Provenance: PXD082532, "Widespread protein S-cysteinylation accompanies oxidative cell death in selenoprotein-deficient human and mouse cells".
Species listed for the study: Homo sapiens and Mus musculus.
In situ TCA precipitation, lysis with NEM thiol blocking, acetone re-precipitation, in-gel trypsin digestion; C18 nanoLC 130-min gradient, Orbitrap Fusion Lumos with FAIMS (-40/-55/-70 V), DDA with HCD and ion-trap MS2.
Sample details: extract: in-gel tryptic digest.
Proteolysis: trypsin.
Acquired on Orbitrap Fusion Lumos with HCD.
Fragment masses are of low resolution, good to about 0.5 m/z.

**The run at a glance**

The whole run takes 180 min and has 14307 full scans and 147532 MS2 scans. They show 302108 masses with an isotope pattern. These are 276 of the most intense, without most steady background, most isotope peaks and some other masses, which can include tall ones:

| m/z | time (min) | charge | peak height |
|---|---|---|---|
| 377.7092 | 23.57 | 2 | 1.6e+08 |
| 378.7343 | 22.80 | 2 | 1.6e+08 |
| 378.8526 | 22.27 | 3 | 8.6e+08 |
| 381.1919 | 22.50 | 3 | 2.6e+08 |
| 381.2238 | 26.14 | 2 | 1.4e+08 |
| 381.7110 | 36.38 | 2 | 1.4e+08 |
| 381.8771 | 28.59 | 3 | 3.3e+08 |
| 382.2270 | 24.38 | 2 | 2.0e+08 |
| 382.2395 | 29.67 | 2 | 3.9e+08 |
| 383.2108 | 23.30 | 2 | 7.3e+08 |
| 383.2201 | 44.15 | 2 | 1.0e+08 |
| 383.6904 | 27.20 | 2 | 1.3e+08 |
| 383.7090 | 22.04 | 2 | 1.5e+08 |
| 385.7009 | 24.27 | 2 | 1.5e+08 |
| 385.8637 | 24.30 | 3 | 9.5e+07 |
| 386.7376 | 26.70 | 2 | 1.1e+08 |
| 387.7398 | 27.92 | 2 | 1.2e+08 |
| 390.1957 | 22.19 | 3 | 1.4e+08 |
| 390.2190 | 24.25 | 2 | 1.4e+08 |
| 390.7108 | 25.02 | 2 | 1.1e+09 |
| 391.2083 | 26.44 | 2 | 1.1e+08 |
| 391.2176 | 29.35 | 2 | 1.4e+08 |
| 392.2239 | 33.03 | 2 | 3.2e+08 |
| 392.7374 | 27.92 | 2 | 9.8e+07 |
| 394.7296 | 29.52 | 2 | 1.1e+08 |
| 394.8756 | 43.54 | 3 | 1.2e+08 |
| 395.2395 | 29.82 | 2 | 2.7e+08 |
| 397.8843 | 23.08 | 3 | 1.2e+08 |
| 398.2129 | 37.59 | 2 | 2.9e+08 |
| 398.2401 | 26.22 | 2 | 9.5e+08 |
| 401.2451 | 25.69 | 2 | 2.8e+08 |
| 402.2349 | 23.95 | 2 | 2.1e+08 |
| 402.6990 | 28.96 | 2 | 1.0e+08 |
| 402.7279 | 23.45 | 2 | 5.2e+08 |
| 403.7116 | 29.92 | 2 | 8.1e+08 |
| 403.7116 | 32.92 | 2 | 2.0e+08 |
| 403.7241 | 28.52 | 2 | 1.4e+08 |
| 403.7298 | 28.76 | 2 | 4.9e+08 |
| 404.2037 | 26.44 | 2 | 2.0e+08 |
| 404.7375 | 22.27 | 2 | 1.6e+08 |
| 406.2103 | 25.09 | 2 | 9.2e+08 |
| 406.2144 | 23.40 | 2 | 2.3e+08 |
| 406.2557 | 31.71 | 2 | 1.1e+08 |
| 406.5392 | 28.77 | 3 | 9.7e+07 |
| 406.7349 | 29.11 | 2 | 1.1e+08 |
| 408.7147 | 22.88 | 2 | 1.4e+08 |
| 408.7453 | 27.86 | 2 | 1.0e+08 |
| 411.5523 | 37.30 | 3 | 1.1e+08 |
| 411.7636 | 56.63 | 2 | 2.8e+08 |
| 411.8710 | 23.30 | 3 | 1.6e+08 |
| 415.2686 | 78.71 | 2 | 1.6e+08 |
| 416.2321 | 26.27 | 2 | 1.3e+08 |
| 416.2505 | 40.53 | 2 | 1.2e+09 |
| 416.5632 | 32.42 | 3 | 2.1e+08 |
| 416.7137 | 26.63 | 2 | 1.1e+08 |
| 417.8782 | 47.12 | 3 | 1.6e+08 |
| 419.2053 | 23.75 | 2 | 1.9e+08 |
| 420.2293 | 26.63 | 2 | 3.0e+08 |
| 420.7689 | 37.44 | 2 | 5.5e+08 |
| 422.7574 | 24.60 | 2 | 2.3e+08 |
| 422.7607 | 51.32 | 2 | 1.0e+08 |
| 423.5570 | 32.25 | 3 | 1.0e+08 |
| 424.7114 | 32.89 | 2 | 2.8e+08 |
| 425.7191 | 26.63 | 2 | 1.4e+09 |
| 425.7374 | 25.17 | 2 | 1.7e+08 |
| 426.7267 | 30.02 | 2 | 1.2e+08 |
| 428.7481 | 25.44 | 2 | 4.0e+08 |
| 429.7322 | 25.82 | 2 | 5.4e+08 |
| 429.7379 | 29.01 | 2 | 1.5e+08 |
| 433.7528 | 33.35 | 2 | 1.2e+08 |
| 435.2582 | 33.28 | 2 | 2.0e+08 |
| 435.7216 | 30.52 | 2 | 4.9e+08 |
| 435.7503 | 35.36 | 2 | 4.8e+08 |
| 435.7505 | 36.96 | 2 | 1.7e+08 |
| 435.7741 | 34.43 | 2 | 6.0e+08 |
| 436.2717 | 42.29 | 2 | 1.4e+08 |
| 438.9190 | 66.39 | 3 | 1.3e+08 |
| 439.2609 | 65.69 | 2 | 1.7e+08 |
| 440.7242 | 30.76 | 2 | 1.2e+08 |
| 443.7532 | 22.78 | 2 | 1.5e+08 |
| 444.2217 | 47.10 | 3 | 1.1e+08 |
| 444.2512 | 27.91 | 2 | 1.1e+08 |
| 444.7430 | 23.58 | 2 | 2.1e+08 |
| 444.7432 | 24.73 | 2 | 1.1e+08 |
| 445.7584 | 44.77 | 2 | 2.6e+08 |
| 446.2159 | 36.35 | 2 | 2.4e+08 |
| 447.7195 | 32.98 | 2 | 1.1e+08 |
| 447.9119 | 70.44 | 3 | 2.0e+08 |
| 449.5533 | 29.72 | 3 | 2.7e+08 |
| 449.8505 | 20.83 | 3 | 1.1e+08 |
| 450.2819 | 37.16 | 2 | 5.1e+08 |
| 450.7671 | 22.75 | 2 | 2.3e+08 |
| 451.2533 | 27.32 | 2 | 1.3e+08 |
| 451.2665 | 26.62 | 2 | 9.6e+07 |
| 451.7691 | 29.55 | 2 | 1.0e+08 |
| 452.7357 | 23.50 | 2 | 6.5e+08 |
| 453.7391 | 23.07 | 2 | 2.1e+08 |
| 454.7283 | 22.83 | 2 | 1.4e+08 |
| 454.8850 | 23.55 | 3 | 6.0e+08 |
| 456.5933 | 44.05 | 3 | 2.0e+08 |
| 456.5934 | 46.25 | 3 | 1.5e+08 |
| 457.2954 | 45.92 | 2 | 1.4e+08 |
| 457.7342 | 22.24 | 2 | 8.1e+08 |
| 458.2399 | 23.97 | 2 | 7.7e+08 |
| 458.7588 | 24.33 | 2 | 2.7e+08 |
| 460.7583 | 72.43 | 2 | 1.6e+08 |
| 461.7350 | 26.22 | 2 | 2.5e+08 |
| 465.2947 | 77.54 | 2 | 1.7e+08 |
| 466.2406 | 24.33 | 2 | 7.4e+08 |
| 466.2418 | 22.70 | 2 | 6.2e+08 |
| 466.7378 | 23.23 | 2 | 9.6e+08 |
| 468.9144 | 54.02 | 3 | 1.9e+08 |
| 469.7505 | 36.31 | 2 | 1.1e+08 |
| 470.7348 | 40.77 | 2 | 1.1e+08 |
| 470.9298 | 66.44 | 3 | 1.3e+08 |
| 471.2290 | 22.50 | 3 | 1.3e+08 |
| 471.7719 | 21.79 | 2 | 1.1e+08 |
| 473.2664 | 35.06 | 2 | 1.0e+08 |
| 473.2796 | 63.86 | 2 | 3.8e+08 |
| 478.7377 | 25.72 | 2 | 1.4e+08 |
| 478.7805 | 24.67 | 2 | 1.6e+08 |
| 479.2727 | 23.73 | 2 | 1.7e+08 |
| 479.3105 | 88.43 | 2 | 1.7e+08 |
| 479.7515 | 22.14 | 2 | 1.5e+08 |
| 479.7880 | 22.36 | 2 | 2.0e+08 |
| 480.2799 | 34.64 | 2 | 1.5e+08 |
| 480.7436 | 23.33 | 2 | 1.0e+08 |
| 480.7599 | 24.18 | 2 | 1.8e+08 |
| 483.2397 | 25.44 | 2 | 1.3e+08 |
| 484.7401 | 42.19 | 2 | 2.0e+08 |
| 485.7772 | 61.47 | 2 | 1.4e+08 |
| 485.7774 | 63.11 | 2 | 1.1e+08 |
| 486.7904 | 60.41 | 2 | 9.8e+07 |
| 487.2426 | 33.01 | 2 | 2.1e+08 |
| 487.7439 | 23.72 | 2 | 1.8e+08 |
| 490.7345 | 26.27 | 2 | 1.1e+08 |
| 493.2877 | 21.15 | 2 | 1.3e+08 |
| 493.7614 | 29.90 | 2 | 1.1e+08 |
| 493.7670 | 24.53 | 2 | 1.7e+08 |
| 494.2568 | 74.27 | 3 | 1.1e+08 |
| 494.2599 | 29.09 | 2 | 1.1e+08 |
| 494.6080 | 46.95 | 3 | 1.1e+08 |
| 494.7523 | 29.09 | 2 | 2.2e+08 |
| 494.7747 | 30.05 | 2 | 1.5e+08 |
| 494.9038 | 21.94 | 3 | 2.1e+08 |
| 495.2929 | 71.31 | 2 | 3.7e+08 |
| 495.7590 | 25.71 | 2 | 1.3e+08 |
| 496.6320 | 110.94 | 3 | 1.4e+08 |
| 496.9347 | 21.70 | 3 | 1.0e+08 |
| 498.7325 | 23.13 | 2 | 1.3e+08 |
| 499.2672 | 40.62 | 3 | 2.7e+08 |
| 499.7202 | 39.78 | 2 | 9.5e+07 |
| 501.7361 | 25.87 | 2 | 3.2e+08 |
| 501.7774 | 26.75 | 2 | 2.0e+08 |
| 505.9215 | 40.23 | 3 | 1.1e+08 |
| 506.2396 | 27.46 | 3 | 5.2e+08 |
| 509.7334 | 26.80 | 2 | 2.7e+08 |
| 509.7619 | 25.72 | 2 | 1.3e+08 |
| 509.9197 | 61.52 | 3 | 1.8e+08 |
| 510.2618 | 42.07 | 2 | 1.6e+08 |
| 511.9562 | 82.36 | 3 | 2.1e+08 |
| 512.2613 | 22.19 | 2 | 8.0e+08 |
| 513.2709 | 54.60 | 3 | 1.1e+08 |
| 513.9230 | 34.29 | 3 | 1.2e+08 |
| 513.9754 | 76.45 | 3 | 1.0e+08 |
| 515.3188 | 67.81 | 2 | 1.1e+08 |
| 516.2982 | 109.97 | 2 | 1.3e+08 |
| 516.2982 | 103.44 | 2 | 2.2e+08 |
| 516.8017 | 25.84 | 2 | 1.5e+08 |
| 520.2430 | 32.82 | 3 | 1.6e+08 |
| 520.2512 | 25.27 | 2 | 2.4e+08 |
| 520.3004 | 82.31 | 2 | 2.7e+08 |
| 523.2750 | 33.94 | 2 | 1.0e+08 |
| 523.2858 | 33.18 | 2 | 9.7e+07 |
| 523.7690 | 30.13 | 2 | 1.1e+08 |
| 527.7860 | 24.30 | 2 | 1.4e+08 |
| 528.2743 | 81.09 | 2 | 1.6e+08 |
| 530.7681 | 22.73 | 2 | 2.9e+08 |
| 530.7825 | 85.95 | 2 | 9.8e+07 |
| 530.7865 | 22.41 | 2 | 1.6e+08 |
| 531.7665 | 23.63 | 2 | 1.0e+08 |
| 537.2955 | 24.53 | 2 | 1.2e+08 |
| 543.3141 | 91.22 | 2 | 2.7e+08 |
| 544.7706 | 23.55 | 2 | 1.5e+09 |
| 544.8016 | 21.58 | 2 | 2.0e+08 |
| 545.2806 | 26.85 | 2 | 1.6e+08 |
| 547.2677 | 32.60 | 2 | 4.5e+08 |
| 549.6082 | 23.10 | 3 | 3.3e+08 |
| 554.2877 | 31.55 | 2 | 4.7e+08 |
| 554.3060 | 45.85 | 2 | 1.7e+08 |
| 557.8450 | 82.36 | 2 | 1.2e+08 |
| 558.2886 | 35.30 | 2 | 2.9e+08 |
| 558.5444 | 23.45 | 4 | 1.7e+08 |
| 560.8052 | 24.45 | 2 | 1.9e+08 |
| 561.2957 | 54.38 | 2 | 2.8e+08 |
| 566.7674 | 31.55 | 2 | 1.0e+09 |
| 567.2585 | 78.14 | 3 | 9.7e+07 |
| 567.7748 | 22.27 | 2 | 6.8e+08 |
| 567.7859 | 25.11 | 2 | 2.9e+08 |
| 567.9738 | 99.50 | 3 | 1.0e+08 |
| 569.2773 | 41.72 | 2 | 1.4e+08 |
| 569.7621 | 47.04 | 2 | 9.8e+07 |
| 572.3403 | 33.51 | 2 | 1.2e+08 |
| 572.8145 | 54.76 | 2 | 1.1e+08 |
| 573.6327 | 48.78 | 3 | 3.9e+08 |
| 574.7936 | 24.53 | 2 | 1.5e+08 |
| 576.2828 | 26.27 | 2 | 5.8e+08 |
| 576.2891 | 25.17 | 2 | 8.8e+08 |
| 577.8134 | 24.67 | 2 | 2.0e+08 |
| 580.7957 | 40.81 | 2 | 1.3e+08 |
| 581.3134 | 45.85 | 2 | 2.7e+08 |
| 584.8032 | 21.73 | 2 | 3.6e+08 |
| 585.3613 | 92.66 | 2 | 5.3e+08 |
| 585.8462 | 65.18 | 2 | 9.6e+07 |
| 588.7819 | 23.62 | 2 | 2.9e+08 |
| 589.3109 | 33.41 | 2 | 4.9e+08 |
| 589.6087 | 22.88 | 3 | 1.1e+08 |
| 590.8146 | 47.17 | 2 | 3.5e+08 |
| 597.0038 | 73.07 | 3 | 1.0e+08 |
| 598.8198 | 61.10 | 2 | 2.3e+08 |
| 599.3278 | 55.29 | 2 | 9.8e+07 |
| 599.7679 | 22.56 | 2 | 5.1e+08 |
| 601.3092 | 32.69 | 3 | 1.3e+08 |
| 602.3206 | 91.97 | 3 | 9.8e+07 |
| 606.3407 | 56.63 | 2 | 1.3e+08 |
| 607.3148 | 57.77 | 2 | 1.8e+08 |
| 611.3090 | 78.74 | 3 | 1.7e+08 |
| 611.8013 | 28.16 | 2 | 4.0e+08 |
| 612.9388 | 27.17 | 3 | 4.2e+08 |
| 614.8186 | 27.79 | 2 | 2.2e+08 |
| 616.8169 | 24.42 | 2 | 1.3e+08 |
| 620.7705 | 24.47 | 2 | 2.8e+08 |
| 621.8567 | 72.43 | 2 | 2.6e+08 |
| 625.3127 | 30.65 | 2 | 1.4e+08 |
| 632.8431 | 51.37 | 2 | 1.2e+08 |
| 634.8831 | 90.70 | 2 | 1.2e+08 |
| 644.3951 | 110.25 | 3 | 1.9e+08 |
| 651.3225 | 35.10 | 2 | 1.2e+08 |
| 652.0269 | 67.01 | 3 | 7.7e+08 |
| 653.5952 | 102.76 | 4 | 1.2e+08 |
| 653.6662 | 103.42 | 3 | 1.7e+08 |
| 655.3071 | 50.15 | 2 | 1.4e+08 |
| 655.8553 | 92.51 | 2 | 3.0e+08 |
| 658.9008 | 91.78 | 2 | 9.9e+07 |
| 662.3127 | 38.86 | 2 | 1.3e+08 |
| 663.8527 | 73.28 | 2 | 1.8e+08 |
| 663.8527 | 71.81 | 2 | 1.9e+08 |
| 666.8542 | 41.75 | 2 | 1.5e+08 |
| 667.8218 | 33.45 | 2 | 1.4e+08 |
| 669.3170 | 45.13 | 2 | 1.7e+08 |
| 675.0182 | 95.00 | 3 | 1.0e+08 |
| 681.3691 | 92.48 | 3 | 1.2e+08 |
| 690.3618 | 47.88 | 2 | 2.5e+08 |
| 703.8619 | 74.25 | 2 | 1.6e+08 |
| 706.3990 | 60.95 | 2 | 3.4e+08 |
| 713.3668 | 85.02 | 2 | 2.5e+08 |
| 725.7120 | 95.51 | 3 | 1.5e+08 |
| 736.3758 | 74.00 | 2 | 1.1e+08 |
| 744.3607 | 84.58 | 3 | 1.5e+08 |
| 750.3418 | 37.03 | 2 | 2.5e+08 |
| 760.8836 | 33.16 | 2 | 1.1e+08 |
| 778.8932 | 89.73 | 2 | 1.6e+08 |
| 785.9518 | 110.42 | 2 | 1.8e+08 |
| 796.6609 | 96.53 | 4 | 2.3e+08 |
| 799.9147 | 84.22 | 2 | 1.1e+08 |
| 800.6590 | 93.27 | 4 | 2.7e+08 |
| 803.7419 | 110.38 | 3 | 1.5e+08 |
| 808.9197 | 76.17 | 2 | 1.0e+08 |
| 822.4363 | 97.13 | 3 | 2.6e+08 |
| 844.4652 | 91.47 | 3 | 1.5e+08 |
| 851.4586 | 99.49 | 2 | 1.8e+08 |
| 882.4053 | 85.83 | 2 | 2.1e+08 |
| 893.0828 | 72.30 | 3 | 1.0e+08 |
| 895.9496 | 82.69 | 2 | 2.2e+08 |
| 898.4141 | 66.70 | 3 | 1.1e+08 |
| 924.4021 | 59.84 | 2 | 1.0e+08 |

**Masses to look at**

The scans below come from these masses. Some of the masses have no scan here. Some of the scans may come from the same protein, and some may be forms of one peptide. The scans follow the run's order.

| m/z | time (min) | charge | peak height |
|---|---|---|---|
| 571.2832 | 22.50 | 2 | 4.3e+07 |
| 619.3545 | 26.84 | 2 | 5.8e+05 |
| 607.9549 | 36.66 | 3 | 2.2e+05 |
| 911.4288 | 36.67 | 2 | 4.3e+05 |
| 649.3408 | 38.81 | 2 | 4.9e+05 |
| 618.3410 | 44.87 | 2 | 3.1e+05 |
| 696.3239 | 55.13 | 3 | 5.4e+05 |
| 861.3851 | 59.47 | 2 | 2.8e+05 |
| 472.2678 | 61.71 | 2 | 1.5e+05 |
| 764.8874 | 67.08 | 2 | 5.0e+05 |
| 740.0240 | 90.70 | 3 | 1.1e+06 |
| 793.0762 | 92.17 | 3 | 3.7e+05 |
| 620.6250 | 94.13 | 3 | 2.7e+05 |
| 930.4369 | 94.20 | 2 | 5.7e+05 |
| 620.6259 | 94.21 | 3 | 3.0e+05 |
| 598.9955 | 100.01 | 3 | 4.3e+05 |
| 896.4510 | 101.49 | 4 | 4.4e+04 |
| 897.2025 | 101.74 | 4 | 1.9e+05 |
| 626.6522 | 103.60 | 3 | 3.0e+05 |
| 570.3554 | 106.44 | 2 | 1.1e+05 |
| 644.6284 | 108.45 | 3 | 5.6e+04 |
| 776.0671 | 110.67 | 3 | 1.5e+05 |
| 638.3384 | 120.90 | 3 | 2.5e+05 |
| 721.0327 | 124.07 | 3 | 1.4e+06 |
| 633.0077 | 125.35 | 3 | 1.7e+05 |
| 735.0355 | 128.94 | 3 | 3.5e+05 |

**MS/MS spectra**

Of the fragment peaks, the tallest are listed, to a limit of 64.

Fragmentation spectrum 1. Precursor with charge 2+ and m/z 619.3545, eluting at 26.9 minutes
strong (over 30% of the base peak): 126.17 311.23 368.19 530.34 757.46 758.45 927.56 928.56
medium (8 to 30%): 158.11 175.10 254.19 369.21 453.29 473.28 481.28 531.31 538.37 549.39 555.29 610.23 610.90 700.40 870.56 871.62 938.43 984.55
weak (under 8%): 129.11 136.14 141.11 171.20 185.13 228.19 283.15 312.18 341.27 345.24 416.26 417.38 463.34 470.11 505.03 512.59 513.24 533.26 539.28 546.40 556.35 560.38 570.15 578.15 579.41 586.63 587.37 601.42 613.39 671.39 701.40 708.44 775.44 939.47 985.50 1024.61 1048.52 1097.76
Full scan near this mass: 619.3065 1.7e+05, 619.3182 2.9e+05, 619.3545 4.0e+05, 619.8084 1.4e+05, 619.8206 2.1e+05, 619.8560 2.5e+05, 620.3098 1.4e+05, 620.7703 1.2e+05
Rank 1: (pyro)-QAAGGLRAELLR
Chance of being right: 99%
Labelled peaks: {"y1": 175.10, "y4": 530.34, "y5": 601.42, "y6": 757.46, "y7": 870.56, "y8": 927.56, "y9": 984.55, "b3": 254.19, "b4": 311.23, "b5": 368.19, "b6": 481.28, "b8": 708.44, "y1-NH3": 158.11, "y4-NH3": 513.24, "b6-H2O": 463.34, "a4": 283.15, "a6": 453.29, "precursor-H2O++": 610.23, "b5 iso1": 369.21, "y4 iso1": 531.31, "y6 iso1": 758.45, "y7 iso1": 871.62, "y8 iso1": 928.56, "y9 iso1": 985.50}

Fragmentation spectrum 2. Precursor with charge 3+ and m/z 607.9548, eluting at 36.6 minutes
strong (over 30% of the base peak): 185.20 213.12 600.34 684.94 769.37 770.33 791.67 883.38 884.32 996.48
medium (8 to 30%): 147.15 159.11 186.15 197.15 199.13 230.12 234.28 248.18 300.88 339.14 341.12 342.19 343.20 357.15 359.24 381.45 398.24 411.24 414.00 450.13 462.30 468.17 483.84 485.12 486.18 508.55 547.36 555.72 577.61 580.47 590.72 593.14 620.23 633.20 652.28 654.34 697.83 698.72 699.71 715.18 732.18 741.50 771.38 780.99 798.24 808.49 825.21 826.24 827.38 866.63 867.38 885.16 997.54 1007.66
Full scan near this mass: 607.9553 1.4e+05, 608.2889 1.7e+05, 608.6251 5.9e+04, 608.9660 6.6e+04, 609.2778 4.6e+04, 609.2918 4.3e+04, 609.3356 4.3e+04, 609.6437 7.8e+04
Rank 1: VIESGPDQLNDNEYTK
Chance of being right: 99%
Labelled peaks: {"y1": 147.15, "y2": 248.18, "y3": 411.24, "y5": 654.34, "y6": 769.37, "y7": 883.38, "y8": 996.48, "y10++": 620.23, "b2": 213.12, "b3": 342.19, "b5": 486.18, "b8++": 414.00, "y2-H2O": 230.12, "a2": 185.20, "y7 iso1": 884.32, "y8 iso1": 997.54}

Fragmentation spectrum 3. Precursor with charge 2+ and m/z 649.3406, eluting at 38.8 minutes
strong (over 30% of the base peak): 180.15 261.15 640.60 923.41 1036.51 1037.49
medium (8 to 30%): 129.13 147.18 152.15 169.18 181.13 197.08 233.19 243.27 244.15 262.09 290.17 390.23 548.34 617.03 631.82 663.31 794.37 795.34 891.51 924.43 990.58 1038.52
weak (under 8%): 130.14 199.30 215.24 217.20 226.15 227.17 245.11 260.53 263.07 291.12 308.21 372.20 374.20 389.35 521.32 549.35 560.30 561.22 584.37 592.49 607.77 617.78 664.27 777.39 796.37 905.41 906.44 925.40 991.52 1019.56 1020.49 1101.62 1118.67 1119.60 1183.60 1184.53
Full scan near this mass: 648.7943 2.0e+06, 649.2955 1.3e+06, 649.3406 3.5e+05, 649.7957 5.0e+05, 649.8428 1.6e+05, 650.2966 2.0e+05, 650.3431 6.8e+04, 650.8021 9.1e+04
Rank 1: (ac)-HQVEQLSSSLK
Chance of being right: 85%
Labelled peaks: {"y1": 147.18, "y5": 521.32, "y5++": 261.15, "y8": 891.51, "y9": 990.58, "y10": 1118.67, "b1": 180.15, "b2": 308.21, "b6": 777.39, "y1-H2O": 129.13, "y2-NH3": 243.27, "y10-NH3": 1101.62, "b2-H2O": 290.17, "b3-NH3": 390.23, "b9-H2O": 1020.49, "a1": 152.15, "precursor-H2O++": 640.60, "y9 iso1": 991.52}

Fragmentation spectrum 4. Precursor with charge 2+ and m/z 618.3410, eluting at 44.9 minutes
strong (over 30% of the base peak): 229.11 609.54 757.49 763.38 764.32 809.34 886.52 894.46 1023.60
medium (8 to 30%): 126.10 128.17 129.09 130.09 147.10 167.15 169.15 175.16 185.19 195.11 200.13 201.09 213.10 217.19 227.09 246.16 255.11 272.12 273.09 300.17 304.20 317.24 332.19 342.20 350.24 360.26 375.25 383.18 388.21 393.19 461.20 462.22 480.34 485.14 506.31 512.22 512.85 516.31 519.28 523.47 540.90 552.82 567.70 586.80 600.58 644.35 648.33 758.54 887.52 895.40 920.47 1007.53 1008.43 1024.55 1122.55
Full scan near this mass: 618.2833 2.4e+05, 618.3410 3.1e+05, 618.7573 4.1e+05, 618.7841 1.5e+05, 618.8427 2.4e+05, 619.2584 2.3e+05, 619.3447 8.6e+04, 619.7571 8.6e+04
Rank 1: (ac)-LGHELQQAGLK
Chance of being right: 70%
Labelled peaks: {"y1": 147.10, "y3": 317.24, "y4": 388.21, "y5": 516.31, "y6": 644.35, "y7": 757.49, "y8": 886.52, "y9": 1023.60, "y10++": 540.90, "b2": 213.10, "b3": 350.24, "y1-H2O": 129.09, "y3-NH3": 300.17, "b2-H2O": 195.11, "b3-H2O": 332.19, "b4-H2O": 461.20, "a1": 128.17, "a2": 185.19, "precursor-H2O++": 609.54, "y7 iso1": 758.54, "y8 iso1": 887.52, "y9 iso1": 1024.55}

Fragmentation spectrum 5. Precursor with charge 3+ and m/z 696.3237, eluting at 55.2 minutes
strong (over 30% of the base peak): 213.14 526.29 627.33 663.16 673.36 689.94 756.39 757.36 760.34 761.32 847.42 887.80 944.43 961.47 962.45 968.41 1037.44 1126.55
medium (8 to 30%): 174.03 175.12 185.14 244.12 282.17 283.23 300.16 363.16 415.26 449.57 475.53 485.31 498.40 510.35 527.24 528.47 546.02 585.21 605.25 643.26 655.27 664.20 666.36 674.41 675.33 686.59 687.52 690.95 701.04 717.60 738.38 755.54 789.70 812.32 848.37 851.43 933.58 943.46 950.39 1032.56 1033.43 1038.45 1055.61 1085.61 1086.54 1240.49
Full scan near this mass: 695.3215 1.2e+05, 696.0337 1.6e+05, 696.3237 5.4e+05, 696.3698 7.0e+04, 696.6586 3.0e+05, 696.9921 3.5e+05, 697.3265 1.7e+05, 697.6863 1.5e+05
Rank 1: unknown

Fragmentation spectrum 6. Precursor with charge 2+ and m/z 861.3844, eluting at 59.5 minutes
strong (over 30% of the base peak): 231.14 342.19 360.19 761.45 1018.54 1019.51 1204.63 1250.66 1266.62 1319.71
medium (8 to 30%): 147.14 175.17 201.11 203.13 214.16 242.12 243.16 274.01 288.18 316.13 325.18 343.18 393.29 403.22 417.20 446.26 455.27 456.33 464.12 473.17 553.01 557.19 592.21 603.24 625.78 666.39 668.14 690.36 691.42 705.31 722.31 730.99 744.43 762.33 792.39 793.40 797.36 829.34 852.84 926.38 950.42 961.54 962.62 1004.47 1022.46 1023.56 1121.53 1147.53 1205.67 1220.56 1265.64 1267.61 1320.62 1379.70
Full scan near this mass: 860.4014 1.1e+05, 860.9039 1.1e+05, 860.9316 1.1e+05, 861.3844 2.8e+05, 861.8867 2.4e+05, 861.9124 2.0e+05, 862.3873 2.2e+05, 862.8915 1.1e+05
Rank 1: SDAEDGEGTVASWELR
Chance of being right: 99%
Labelled peaks: {"y1": 175.17, "y2": 288.18, "y3": 417.20, "y5": 690.36, "y6": 761.45, "y8": 961.54, "y9": 1018.54, "y10": 1147.53, "y11": 1204.63, "y12": 1319.71, "b2": 203.13, "b3": 274.01, "b4": 403.22, "y6-NH3": 744.43, "b6-H2O": 557.19, "a11": 1004.47, "y4 or y11++": 603.24, "y5 iso1": 691.42, "y6 iso1": 762.33, "y8 iso1": 962.62, "y9 iso1": 1019.51, "y11 iso1": 1205.67, "y12 iso1": 1320.62}

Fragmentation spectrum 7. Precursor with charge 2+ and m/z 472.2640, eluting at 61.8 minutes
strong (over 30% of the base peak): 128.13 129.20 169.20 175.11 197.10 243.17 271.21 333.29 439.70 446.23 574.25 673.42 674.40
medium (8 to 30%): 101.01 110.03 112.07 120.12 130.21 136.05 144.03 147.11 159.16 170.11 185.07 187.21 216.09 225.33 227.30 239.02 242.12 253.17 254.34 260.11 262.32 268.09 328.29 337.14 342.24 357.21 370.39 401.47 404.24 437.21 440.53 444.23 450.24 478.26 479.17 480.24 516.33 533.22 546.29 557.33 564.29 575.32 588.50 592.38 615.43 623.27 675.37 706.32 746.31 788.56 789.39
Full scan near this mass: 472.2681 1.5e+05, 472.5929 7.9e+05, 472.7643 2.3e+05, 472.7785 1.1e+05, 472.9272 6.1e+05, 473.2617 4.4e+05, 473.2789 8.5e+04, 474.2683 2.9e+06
Rank 1: (ac)-LDVQLASR
Chance of being right: 85%
Labelled peaks: {"y1": 175.11, "y2": 262.32, "y3": 333.29, "y4": 446.23, "y5": 574.25, "y6": 673.42, "y7": 788.56, "b2": 271.21, "b3": 370.39, "b2-H2O": 253.17, "a1": 128.13, "a2": 243.17, "a3": 342.24, "y5 iso1": 575.32, "y6 iso1": 674.40, "y7 iso1": 789.39}

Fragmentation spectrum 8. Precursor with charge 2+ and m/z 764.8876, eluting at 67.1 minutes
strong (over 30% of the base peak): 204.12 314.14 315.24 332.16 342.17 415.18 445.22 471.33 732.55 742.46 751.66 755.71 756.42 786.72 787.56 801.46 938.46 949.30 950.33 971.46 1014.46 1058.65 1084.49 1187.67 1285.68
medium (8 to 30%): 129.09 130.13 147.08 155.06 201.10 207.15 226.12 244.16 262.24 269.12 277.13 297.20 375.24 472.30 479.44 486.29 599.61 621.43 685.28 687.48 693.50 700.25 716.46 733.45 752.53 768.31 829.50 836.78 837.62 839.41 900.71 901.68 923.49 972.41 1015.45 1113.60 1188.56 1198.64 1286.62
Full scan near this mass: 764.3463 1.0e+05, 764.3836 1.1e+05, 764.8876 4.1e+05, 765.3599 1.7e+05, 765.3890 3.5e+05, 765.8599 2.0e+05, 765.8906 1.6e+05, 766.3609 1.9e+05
Rank 1: C(nem)LEEKNEILQGK
Chance of being right: 99%
Labelled peaks: {"y1": 147.08, "y2": 204.12, "y3": 332.16, "y4": 445.22, "y6": 687.48, "y7": 801.46, "y9": 1058.65, "y10": 1187.67, "b2": 342.17, "b3": 471.33, "b7": 971.46, "b7++": 486.29, "b8": 1084.49, "y1-H2O": 129.09, "a1": 201.10, "a2": 314.14, "a5": 700.25, "precursor-H2O++": 755.71, "b7 iso1": 972.41, "y10 iso1": 1188.56}

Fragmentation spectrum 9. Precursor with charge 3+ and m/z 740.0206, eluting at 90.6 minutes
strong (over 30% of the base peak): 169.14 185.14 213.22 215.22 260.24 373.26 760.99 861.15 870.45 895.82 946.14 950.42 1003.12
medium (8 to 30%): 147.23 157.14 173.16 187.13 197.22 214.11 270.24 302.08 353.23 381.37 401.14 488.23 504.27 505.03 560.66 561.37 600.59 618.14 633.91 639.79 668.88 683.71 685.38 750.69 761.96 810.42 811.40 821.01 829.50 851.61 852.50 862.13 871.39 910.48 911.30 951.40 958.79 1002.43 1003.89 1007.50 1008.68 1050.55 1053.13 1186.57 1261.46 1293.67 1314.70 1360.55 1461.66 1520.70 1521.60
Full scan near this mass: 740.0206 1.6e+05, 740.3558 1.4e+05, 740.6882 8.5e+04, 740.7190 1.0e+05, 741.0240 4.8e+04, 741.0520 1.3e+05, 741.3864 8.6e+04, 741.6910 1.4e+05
Rank 1: VDSPVTVC(nem)GDIHGQFYDLK
Chance of being right: 99%
Labelled peaks: {"y1": 147.23, "y2": 260.24, "y5": 685.38, "y7": 870.45, "y8": 1007.50, "y8++": 504.27, "y9++": 560.66, "y12": 1520.70, "y12++": 760.99, "y13++": 810.42, "y14++": 861.15, "y15++": 910.48, "y16+++": 639.79, "y17++": 1002.43, "y17+++": 668.88, "b2": 215.22, "b3": 302.08, "a2": 187.13, "y7 iso1": 871.39, "y8 iso1": 1008.68, "y12 iso1": 1521.60}

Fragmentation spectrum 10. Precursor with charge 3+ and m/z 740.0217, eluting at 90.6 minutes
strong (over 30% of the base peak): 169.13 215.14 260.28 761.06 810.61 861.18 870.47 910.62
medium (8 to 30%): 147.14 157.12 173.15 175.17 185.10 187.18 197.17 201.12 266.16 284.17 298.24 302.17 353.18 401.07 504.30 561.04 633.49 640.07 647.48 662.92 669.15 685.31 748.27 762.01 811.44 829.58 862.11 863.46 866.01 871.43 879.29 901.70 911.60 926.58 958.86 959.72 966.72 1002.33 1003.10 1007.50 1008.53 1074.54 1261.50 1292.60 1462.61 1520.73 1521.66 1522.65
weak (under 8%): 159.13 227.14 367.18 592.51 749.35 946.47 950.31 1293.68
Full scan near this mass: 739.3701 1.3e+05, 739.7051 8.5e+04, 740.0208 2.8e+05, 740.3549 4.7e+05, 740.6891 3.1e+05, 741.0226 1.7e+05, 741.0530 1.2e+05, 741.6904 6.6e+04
The same precursor as scan 9 and at about the same time. The peaks in common include scan 9's y9++, y12, y12++, y13++, y14++, y15++, y16+++ and y17++.
Rank 1: VDSPVTVC(nem)GDIHGQFYDLK
Chance of being right: 99%
Labelled peaks: {"y1": 147.14, "y2": 260.28, "y5": 685.31, "y7": 870.47, "y8": 1007.50, "y8++": 504.30, "y9++": 561.04, "y11": 1292.60, "y12": 1520.73, "y12++": 761.06, "y13++": 810.61, "y14++": 861.18, "y15++": 910.62, "y16++": 958.86, "y16+++": 640.07, "y17++": 1002.33, "b2": 215.14, "b3": 302.17, "b8": 926.58, "y15-H2O++": 901.70, "b2-H2O": 197.17, "b3-H2O": 284.17, "a2": 187.18, "y7 iso1": 871.43, "y8 iso1": 1008.53, "y11 iso1": 1293.68, "y12 iso1": 1521.66}

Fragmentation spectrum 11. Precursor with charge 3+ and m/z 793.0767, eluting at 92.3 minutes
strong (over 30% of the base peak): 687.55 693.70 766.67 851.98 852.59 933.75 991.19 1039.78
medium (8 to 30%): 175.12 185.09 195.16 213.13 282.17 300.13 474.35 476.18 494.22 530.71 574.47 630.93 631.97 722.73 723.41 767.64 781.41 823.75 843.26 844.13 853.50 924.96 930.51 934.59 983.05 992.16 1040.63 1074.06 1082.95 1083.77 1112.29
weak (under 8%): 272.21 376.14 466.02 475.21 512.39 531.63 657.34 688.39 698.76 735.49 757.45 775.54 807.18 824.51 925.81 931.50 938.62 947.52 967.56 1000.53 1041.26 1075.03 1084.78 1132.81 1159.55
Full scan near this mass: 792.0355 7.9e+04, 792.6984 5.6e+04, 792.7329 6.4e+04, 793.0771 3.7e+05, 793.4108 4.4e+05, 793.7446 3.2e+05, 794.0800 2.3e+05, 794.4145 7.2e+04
Rank 1: (ac)-LGSPDYGNSALLSLPGYRPTTR
Chance of being right: 80%
Labelled peaks: {"y1": 175.12, "y4": 474.35, "y8": 947.52, "y10++": 574.47, "y11++": 630.93, "y12++": 687.55, "y13++": 723.41, "y14++": 766.67, "y15++": 823.75, "y16++": 851.98, "y17++": 933.75, "y18++": 991.19, "y19++": 1039.78, "y19+++": 693.70, "y20++": 1082.95, "b2": 213.13, "b3": 300.13, "b5": 512.39, "y6-H2O": 775.54, "y8-NH3": 930.51, "y14-H2O++": 757.45, "y20-H2O++": 1074.06, "b2-H2O": 195.16, "b3-H2O": 282.17, "b5-H2O": 494.22, "b6-H2O": 657.34, "a2": 185.09, "a3": 272.21, "y4 iso1": 475.21, "y8-NH3 iso1": 931.50}

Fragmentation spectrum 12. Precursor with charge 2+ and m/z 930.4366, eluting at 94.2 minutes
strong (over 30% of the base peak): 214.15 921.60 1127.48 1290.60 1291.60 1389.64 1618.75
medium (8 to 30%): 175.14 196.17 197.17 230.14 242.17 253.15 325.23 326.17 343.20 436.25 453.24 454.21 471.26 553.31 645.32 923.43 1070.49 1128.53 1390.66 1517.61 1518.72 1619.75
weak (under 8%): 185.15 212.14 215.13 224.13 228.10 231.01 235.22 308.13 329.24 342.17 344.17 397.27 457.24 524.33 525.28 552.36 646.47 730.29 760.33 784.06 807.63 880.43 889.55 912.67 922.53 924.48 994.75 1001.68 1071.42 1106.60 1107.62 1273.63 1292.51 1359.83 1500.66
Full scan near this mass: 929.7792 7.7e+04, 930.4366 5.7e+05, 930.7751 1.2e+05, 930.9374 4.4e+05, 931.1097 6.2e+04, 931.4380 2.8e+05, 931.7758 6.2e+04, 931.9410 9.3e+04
Rank 1: QITQVYGFYDEC(nem)LR
Chance of being right: 99%
Labelled peaks: {"y1": 175.14, "y4": 645.32, "y5": 760.33, "y6": 923.43, "y7": 1070.49, "y8": 1127.48, "y9": 1290.60, "y10": 1389.64, "y11": 1517.61, "y12": 1618.75, "b2": 242.17, "b3": 343.20, "b4": 471.26, "y9-NH3": 1273.63, "y11-NH3": 1500.66, "b2-H2O": 224.13, "b3-H2O": 325.23, "b3-NH3": 326.17, "b4-H2O": 453.24, "b4-NH3": 454.21, "b5-H2O": 552.36, "b5-NH3": 553.31, "a2": 214.15, "precursor-H2O++": 921.60, "y4 iso1": 646.47, "y6 iso1": 924.48, "y7 iso1": 1071.42, "y8 iso1": 1128.53, "y9 iso1": 1291.60, "y10 iso1": 1390.66, "y11 iso1": 1518.72, "y12 iso1": 1619.75}

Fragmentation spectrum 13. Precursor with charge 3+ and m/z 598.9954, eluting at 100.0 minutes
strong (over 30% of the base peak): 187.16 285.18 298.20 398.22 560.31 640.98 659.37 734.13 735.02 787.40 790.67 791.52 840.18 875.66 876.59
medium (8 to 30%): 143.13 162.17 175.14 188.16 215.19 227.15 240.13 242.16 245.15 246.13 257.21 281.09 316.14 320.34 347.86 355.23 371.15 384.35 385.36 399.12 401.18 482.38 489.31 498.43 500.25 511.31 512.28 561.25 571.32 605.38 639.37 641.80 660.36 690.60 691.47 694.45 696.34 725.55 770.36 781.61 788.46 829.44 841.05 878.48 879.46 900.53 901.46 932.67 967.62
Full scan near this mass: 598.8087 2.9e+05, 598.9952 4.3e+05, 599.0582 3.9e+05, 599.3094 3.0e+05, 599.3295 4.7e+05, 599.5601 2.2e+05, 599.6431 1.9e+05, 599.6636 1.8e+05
Rank 1: (ac)-LEILQQQLQVANEAR
Chance of being right: 80%
Labelled peaks: {"y1": 175.14, "y2": 246.13, "y4": 489.31, "y4++": 245.15, "y5": 560.31, "y6": 659.37, "y7": 787.40, "y8": 900.53, "b2": 285.18, "b3": 398.22, "b4": 511.31, "b5": 639.37, "y7-NH3": 770.36, "a2": 257.21, "y5 iso1": 561.25, "y6 iso1": 660.36, "y7 iso1": 788.46, "y8 iso1": 901.46}

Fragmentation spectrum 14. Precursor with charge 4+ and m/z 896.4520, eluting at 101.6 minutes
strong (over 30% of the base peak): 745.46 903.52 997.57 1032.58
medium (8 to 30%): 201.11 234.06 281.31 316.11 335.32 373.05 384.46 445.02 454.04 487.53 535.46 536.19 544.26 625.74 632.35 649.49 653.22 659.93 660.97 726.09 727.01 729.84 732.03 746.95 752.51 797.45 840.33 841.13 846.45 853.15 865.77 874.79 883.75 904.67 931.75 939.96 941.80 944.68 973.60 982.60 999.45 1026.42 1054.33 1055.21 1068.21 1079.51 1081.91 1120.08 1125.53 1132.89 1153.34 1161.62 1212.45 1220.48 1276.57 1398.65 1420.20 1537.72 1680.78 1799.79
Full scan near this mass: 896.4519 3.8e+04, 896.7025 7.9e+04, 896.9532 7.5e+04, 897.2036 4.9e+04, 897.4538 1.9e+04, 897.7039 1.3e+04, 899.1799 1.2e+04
Rank 1: SREPQAKPQLDLSIDSLDLSC(nem)EEGTPLSITSK
Chance of being right: 99%
Labelled peaks: {"y2": 234.06, "y5": 535.46, "y7": 745.46, "y8": 846.45, "y9": 903.52, "y10": 1032.58, "y11": 1161.62, "y15++": 853.15, "b7": 797.45, "b13++": 726.09, "b16++": 883.75, "b17++": 939.96, "b18++": 997.57, "b19++": 1054.33, "b22++": 1276.57, "b6++ or y3": 335.32, "y9 iso1": 904.67}

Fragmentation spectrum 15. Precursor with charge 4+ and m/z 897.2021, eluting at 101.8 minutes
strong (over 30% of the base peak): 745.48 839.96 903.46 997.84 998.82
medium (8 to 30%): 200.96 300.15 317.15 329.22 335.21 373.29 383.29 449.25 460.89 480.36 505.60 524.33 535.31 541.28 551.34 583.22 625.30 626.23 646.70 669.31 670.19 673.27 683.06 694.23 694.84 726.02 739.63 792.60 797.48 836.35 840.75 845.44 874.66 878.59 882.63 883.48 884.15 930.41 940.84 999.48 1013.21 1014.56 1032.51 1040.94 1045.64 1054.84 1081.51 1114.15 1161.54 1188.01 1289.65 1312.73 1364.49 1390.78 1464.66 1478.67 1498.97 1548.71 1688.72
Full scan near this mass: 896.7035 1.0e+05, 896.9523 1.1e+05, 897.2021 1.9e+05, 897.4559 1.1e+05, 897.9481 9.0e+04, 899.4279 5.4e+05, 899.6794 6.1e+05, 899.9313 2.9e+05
Rank 1: SREPQAKPQLDLSIDSLDLSC(nem)EEGTPLSITSK picked at isotope +3
Chance of being right: 55%
Close rivals: SREPQAKPQ(deam)LDLSIDSLDLSC(nem)EEGTPLSITSK picked at isotope +2 (prob. 35%); SREPQ(deam)AKPQLDLSIDSLDLSC(nem)EEGTPLSITSK picked at isotope +2 (prob. 5%)
Either deamidation, or the instrument picked a heavier isotope.
Labelled peaks for the leading candidate: {"y3": 335.21, "y5": 535.31, "y7": 745.48, "y9": 903.46, "y10": 1032.51, "y11": 1161.54, "y30+++": 1114.15, "b3": 373.29, "b6": 669.31, "b7": 797.48, "b13++": 726.02, "b15++": 839.96, "b16++": 883.48, "b18++": 997.84, "y3-H2O": 317.15, "y10-H2O": 1014.56, "b16-H2O++": 874.66}

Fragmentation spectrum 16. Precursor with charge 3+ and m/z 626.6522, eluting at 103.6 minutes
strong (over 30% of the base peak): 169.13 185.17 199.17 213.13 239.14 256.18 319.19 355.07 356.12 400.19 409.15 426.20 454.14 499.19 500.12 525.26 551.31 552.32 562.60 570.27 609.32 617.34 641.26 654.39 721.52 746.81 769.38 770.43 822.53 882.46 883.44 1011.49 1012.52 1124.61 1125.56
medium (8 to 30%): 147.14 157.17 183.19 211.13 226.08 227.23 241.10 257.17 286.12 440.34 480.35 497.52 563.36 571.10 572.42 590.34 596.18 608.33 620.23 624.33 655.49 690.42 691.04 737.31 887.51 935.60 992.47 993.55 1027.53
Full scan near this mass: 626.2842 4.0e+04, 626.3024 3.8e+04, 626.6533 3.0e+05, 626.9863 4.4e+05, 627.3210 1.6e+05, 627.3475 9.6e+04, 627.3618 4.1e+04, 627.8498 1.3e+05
Rank 1: C(nem)GNVAAILELDEHLQK
Chance of being right: 99%
Labelled peaks: {"y1": 147.14, "y4": 525.26, "y5": 654.39, "y6": 769.38, "y7": 882.46, "y8": 1011.49, "y9": 1124.61, "y9++": 562.60, "y12++": 690.42, "b2": 286.12, "b3": 400.19, "b4": 499.19, "b5": 570.27, "b6": 641.26, "b6-NH3": 624.33, "b5 iso1": 571.10, "y7 iso1": 883.44, "y8 iso1": 1012.52, "y9 iso1": 1125.56}

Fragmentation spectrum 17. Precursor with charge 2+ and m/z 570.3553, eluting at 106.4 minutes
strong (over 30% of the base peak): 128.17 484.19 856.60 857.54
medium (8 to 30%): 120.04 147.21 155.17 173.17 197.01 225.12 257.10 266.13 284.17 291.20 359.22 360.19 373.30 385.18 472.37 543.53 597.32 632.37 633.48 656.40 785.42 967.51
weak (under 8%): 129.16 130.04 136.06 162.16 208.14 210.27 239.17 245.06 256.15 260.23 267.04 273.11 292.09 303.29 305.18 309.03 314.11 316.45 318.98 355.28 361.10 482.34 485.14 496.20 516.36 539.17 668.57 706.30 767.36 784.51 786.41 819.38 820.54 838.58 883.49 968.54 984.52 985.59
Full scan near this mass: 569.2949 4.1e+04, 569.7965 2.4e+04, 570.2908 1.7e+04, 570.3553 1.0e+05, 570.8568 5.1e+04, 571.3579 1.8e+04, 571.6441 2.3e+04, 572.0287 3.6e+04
Rank 1: (ac)-IQAELAVILK
Chance of being right: 85%
Labelled peaks: {"y1": 147.21, "y2": 260.23, "y3": 373.30, "y4": 472.37, "y5": 543.53, "y6": 656.40, "y7": 785.42, "y8": 856.60, "y9": 984.52, "b2": 284.17, "b4": 484.19, "b5": 597.32, "b6": 668.57, "b7": 767.36, "y8-H2O": 838.58, "y9-NH3": 967.51, "b2-H2O": 266.13, "a1": 128.17, "a2": 256.15, "b4 iso1": 485.14, "y7 iso1": 786.41, "y8 iso1": 857.54, "y9-NH3 iso1": 968.54, "y9 iso1": 985.59}

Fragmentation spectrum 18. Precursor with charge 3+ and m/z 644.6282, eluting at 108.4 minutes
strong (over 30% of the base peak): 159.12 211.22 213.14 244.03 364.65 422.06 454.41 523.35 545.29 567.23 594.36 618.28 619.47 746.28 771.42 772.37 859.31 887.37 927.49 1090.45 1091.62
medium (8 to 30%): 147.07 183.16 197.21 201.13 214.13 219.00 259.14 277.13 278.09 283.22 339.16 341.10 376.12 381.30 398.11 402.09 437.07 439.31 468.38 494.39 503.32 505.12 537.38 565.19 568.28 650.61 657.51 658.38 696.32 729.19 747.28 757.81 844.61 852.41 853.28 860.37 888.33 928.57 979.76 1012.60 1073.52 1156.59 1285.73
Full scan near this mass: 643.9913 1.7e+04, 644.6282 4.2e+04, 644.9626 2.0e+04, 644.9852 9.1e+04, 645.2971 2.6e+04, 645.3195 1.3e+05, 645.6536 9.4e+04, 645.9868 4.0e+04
Rank 1: DPQGFINDWLQSQC(nem)R
Chance of being right: 99%
Labelled peaks: {"y4": 618.28, "y5": 746.28, "y6": 859.31, "y7++": 523.35, "b2": 213.14, "b3": 341.10, "b4": 398.11, "b5": 545.29, "b6": 658.38, "b8": 887.37, "b9": 1073.52, "b9++": 537.38, "imm(W)": 159.12, "y4 iso1": 619.47, "y5 iso1": 747.28, "b8 iso1": 888.33}

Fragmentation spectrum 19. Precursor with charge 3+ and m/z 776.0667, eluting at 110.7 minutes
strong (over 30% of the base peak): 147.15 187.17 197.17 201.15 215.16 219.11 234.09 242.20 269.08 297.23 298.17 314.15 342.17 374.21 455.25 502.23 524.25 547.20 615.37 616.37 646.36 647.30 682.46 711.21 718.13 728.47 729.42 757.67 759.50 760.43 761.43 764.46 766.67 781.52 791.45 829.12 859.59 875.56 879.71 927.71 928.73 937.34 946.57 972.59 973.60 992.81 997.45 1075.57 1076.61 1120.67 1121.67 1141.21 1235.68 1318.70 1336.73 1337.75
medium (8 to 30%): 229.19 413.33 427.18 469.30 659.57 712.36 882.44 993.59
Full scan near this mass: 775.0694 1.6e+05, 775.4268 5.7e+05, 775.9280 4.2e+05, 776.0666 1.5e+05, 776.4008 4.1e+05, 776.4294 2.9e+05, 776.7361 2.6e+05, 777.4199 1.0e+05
Rank 1: C(nem)LLNTSNHSGVEAFIIQNIK
Chance of being right: 99%
Labelled peaks: {"y1": 147.15, "y3": 374.21, "y4": 502.23, "y5": 615.37, "y6": 728.47, "y7": 875.56, "y8": 946.57, "y9": 1075.57, "y12": 1318.70, "y12++": 659.57, "y14+++": 524.25, "y15++": 829.12, "y16++": 879.71, "b2": 342.17, "b3": 455.25, "y2-H2O": 242.20, "a1": 201.15, "a2": 314.15, "a3": 427.18, "y6 iso1": 729.42}

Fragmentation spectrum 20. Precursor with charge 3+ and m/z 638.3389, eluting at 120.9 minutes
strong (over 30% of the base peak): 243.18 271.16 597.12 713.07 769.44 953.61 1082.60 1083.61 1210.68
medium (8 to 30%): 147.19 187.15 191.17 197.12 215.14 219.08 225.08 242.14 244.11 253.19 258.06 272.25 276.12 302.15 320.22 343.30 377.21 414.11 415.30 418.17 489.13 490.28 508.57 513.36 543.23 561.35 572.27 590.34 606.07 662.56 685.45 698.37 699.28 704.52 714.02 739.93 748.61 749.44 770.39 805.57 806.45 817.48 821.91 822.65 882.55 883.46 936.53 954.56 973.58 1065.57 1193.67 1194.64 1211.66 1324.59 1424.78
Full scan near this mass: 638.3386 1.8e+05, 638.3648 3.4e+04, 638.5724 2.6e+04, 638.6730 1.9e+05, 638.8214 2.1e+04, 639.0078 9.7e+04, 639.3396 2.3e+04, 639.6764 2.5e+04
Rank 1: (ac)-VEFATLQEALAHALTEK
Chance of being right: 85%
Labelled peaks: {"y1": 147.19, "y2": 276.12, "y3": 377.21, "y4": 490.28, "y5": 561.35, "y6": 698.37, "y7": 769.44, "y8": 882.55, "y9": 953.61, "y10": 1082.60, "y11": 1210.68, "y11++": 606.07, "y12++": 662.56, "y13": 1424.78, "y13++": 713.07, "y14++": 748.61, "y15++": 821.91, "b2": 271.16, "b3": 418.17, "b4": 489.13, "b5": 590.34, "y9-NH3": 936.53, "y10-NH3": 1065.57, "y11-NH3": 1193.67, "b2-H2O": 253.19, "b5-H2O": 572.27, "b6-H2O": 685.45, "a2": 243.18, "y6 iso1": 699.28, "y8 iso1": 883.46, "y9 iso1": 954.56, "y10 iso1": 1083.61, "y11-NH3 iso1": 1194.64, "y11 iso1": 1211.66}

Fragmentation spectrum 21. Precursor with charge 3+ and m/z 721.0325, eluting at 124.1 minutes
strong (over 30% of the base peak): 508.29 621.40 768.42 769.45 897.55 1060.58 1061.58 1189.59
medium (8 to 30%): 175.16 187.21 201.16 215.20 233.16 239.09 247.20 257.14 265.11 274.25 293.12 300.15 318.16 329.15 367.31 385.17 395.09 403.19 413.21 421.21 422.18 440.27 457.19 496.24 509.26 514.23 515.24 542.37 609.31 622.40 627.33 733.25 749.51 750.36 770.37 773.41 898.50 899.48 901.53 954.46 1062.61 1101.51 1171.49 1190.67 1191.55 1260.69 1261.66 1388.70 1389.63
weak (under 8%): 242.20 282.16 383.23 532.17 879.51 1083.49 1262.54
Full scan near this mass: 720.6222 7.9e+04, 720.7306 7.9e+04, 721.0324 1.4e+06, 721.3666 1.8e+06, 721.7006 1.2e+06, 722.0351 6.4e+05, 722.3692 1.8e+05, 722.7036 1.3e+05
Rank 1: ESTITLQQAEYEFLSFVR
Chance of being right: 99%
Labelled peaks: {"y1": 175.16, "y2": 274.25, "y3": 421.21, "y4": 508.29, "y5": 621.40, "y6": 768.42, "y7": 897.55, "y8": 1060.58, "y9": 1189.59, "y10": 1260.69, "y11": 1388.70, "b3": 318.16, "b5": 532.17, "b7": 773.41, "b8": 901.53, "b10": 1101.51, "y2-NH3": 257.14, "y7-H2O": 879.51, "b3-H2O": 300.15, "b4-H2O": 413.21, "b5-H2O": 514.23, "b6-H2O": 627.33, "b10-H2O": 1083.49, "b10-H2O++": 542.37, "y3-H2O or a4": 403.19, "y3 iso1": 422.18, "y4 iso1": 509.26, "b5-H2O iso1": 515.24, "y5 iso1": 622.40, "y6 iso1": 769.45, "y7 iso1": 898.50, "y8 iso1": 1061.58, "y9 iso1": 1190.67, "y10 iso1": 1261.66, "y11 iso1": 1389.63}

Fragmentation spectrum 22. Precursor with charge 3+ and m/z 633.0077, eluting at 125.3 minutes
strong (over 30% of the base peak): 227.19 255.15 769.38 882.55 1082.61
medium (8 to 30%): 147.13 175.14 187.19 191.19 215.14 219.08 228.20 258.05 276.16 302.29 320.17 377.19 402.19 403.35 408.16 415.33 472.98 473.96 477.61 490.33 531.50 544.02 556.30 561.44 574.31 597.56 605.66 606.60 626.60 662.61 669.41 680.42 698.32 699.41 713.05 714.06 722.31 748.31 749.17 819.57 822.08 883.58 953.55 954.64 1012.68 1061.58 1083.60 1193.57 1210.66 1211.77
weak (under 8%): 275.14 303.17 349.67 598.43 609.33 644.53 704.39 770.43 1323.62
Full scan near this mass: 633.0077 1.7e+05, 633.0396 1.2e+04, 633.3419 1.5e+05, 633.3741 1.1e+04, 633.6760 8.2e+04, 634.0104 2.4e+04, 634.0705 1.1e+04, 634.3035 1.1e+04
Relative to scan 20, this peptide measures about 15.99 Da lighter. Shared peaks include that scan's y8, y9, y10, y11, y12++, y13++, y14++ and y15++. Shifted by that mass: that scan's b2 to 255.15, b3 to 402.19, b5 to 574.31.
Rank 1: (+26)-VEFATLQEALAHALTEK
Chance of being right: 85%
Labelled peaks: {"y1": 147.13, "y2": 276.16, "y3": 377.19, "y4": 490.33, "y5": 561.44, "y6": 698.32, "y6++": 349.67, "y7": 769.38, "y8": 882.55, "y9": 953.55, "y9++": 477.61, "y10": 1082.61, "y11": 1210.66, "y12": 1323.62, "y12++": 662.61, "y13++": 713.05, "y14++": 748.31, "y15++": 822.08, "b2": 255.15, "b3": 402.19, "b5": 574.31, "b8++": 472.98, "y6-H2O": 680.42, "a2": 227.19, "y6 iso1": 699.41, "y7 iso1": 770.43, "y8 iso1": 883.58, "y9 iso1": 954.64, "y10 iso1": 1083.60, "y11 iso1": 1211.77}

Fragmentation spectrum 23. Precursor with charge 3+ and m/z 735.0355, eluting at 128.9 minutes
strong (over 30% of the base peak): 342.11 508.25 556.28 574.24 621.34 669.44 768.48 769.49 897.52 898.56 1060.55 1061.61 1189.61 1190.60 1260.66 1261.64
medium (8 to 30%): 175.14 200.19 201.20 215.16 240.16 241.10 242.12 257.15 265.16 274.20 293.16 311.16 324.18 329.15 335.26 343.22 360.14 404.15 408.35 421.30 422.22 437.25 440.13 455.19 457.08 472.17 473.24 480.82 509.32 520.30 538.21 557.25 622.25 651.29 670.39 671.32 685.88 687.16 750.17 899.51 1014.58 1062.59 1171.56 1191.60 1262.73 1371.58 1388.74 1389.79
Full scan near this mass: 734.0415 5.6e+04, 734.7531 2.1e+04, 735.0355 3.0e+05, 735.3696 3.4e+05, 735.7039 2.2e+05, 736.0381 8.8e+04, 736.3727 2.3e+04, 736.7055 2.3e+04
Against scan 21, the neutral mass is about 42.01 Da heavier. The peaks in common include scan 21's y4, y5, y6, y7, y8, y9, y10 and y11. Moved by the same mass: scan 21's b3 to 360.14, b5 to 574.24.
Rank 1: (ac)-ESTITLQQAEYEFLSFVR
Chance of being right: 90%
Labelled peaks: {"y1": 175.14, "y2": 274.20, "y3": 421.30, "y4": 508.25, "y5": 621.34, "y6": 768.48, "y7": 897.52, "y8": 1060.55, "y9": 1189.61, "y10": 1260.66, "y11": 1388.74, "b3": 360.14, "b4": 473.24, "b5": 574.24, "b7++": 408.35, "b9": 1014.58, "y2-NH3": 257.15, "y9-H2O": 1171.56, "y11-H2O++": 685.88, "b2-H2O": 241.10, "b3-H2O": 342.11, "b4-H2O": 455.19, "b5-H2O": 556.28, "b6-H2O": 669.44, "y4 iso1": 509.32, "b5-H2O iso1": 557.25, "y5 iso1": 622.25, "b6-H2O iso1": 670.39, "y6 iso1": 769.49, "y7 iso1": 898.56, "y8 iso1": 1061.61, "y9 iso1": 1190.60, "y10 iso1": 1261.64, "y11 iso1": 1389.79}

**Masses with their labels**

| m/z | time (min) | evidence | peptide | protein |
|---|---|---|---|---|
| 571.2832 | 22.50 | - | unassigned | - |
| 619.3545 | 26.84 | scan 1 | (pyro)-QAAGGLRAELLR | NUMA1 |
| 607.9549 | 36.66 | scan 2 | VIESGPDQLNDNEYTK | PDP1 |
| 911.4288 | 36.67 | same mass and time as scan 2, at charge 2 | VIESGPDQLNDNEYTK | PDP1 |
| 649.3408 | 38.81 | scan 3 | (ac)-HQVEQLSSSLK | NUMA1 |
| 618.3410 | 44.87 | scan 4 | (ac)-LGHELQQAGLK (uncertain) | NUMA1, if the peptide is right |
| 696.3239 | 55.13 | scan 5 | unassigned | - |
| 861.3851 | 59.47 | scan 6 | SDAEDGEGTVASWELR | SMARCD1 |
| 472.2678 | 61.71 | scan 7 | (ac)-LDVQLASR | COMMD2 |
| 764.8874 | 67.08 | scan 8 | C(nem)LEEKNEILQGK | NUMA1 |
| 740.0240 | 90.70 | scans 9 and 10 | VDSPVTVC(nem)GDIHGQFYDLK | PPP4C |
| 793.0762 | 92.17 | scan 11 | (ac)-LGSPDYGNSALLSLPGYRPTTR (uncertain) | NUMA1, if the peptide is right |
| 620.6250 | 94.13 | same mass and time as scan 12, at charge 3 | QITQVYGFYDEC(nem)LR | PPP4C (or a close relative) |
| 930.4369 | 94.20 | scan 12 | QITQVYGFYDEC(nem)LR | PPP4C (or a close relative) |
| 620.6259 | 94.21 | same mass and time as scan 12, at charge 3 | QITQVYGFYDEC(nem)LR | PPP4C (or a close relative) |
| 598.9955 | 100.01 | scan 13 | (ac)-LEILQQQLQVANEAR (uncertain) | NUMA1, if the peptide is right |
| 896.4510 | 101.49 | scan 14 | SREPQAKPQLDLSIDSLDLSC(nem)EEGTPLSITSK | NUMA1 |
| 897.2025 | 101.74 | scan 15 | SREPQAKPQLDLSIDSLDLSC(nem)EEGTPLSITSK picked at isotope +3 (uncertain) | NUMA1 |
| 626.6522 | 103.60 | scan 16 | C(nem)GNVAAILELDEHLQK | PPP4C |
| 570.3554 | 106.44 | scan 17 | (ac)-IQAELAVILK | NUMA1 |
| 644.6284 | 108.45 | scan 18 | DPQGFINDWLQSQC(nem)R | SMARCD1 |
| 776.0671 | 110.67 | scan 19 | C(nem)LLNTSNHSGVEAFIIQNIK | GLMN |
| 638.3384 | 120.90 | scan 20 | (ac)-VEFATLQEALAHALTEK | NUMA1 |
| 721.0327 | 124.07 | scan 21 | ESTITLQQAEYEFLSFVR | REXO2 |
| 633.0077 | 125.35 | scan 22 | (+26)-VEFATLQEALAHALTEK | NUMA1 |
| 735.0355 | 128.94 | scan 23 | (ac)-ESTITLQQAEYEFLSFVR | REXO2 |

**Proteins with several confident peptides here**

- Scans 1, 3, 8, 14, 15, 17, 20 and 22: 6 peptides of Nuclear mitotic apparatus protein 1 (NUMA1, Q14980, Homo sapiens). These scans cover residues 123-132, 375-386, 551-561, 1043-1059, 1390-1401 and 1709-1740 of its 2115 residues. Scans 4, 11 and 13 may belong here too.
- Scans 6 and 18: 2 peptides of SWI/SNF-related matrix-associated actin-dependent regulator of chromatin subfamily D member 1 (SMARCD1, Q96GM5, Homo sapiens). These scans cover residues 195-210 and 447-461 of its 515 residues.
- Scans 9, 10, 12 and 16: 3 peptides of Serine/threonine-protein phosphatase 4 catalytic subunit (PPP4C, P60510, Homo sapiens). These scans cover residues 45-63, 119-132 and 266-281 of its 307 residues. 1 of the peptides could also come from a close relative.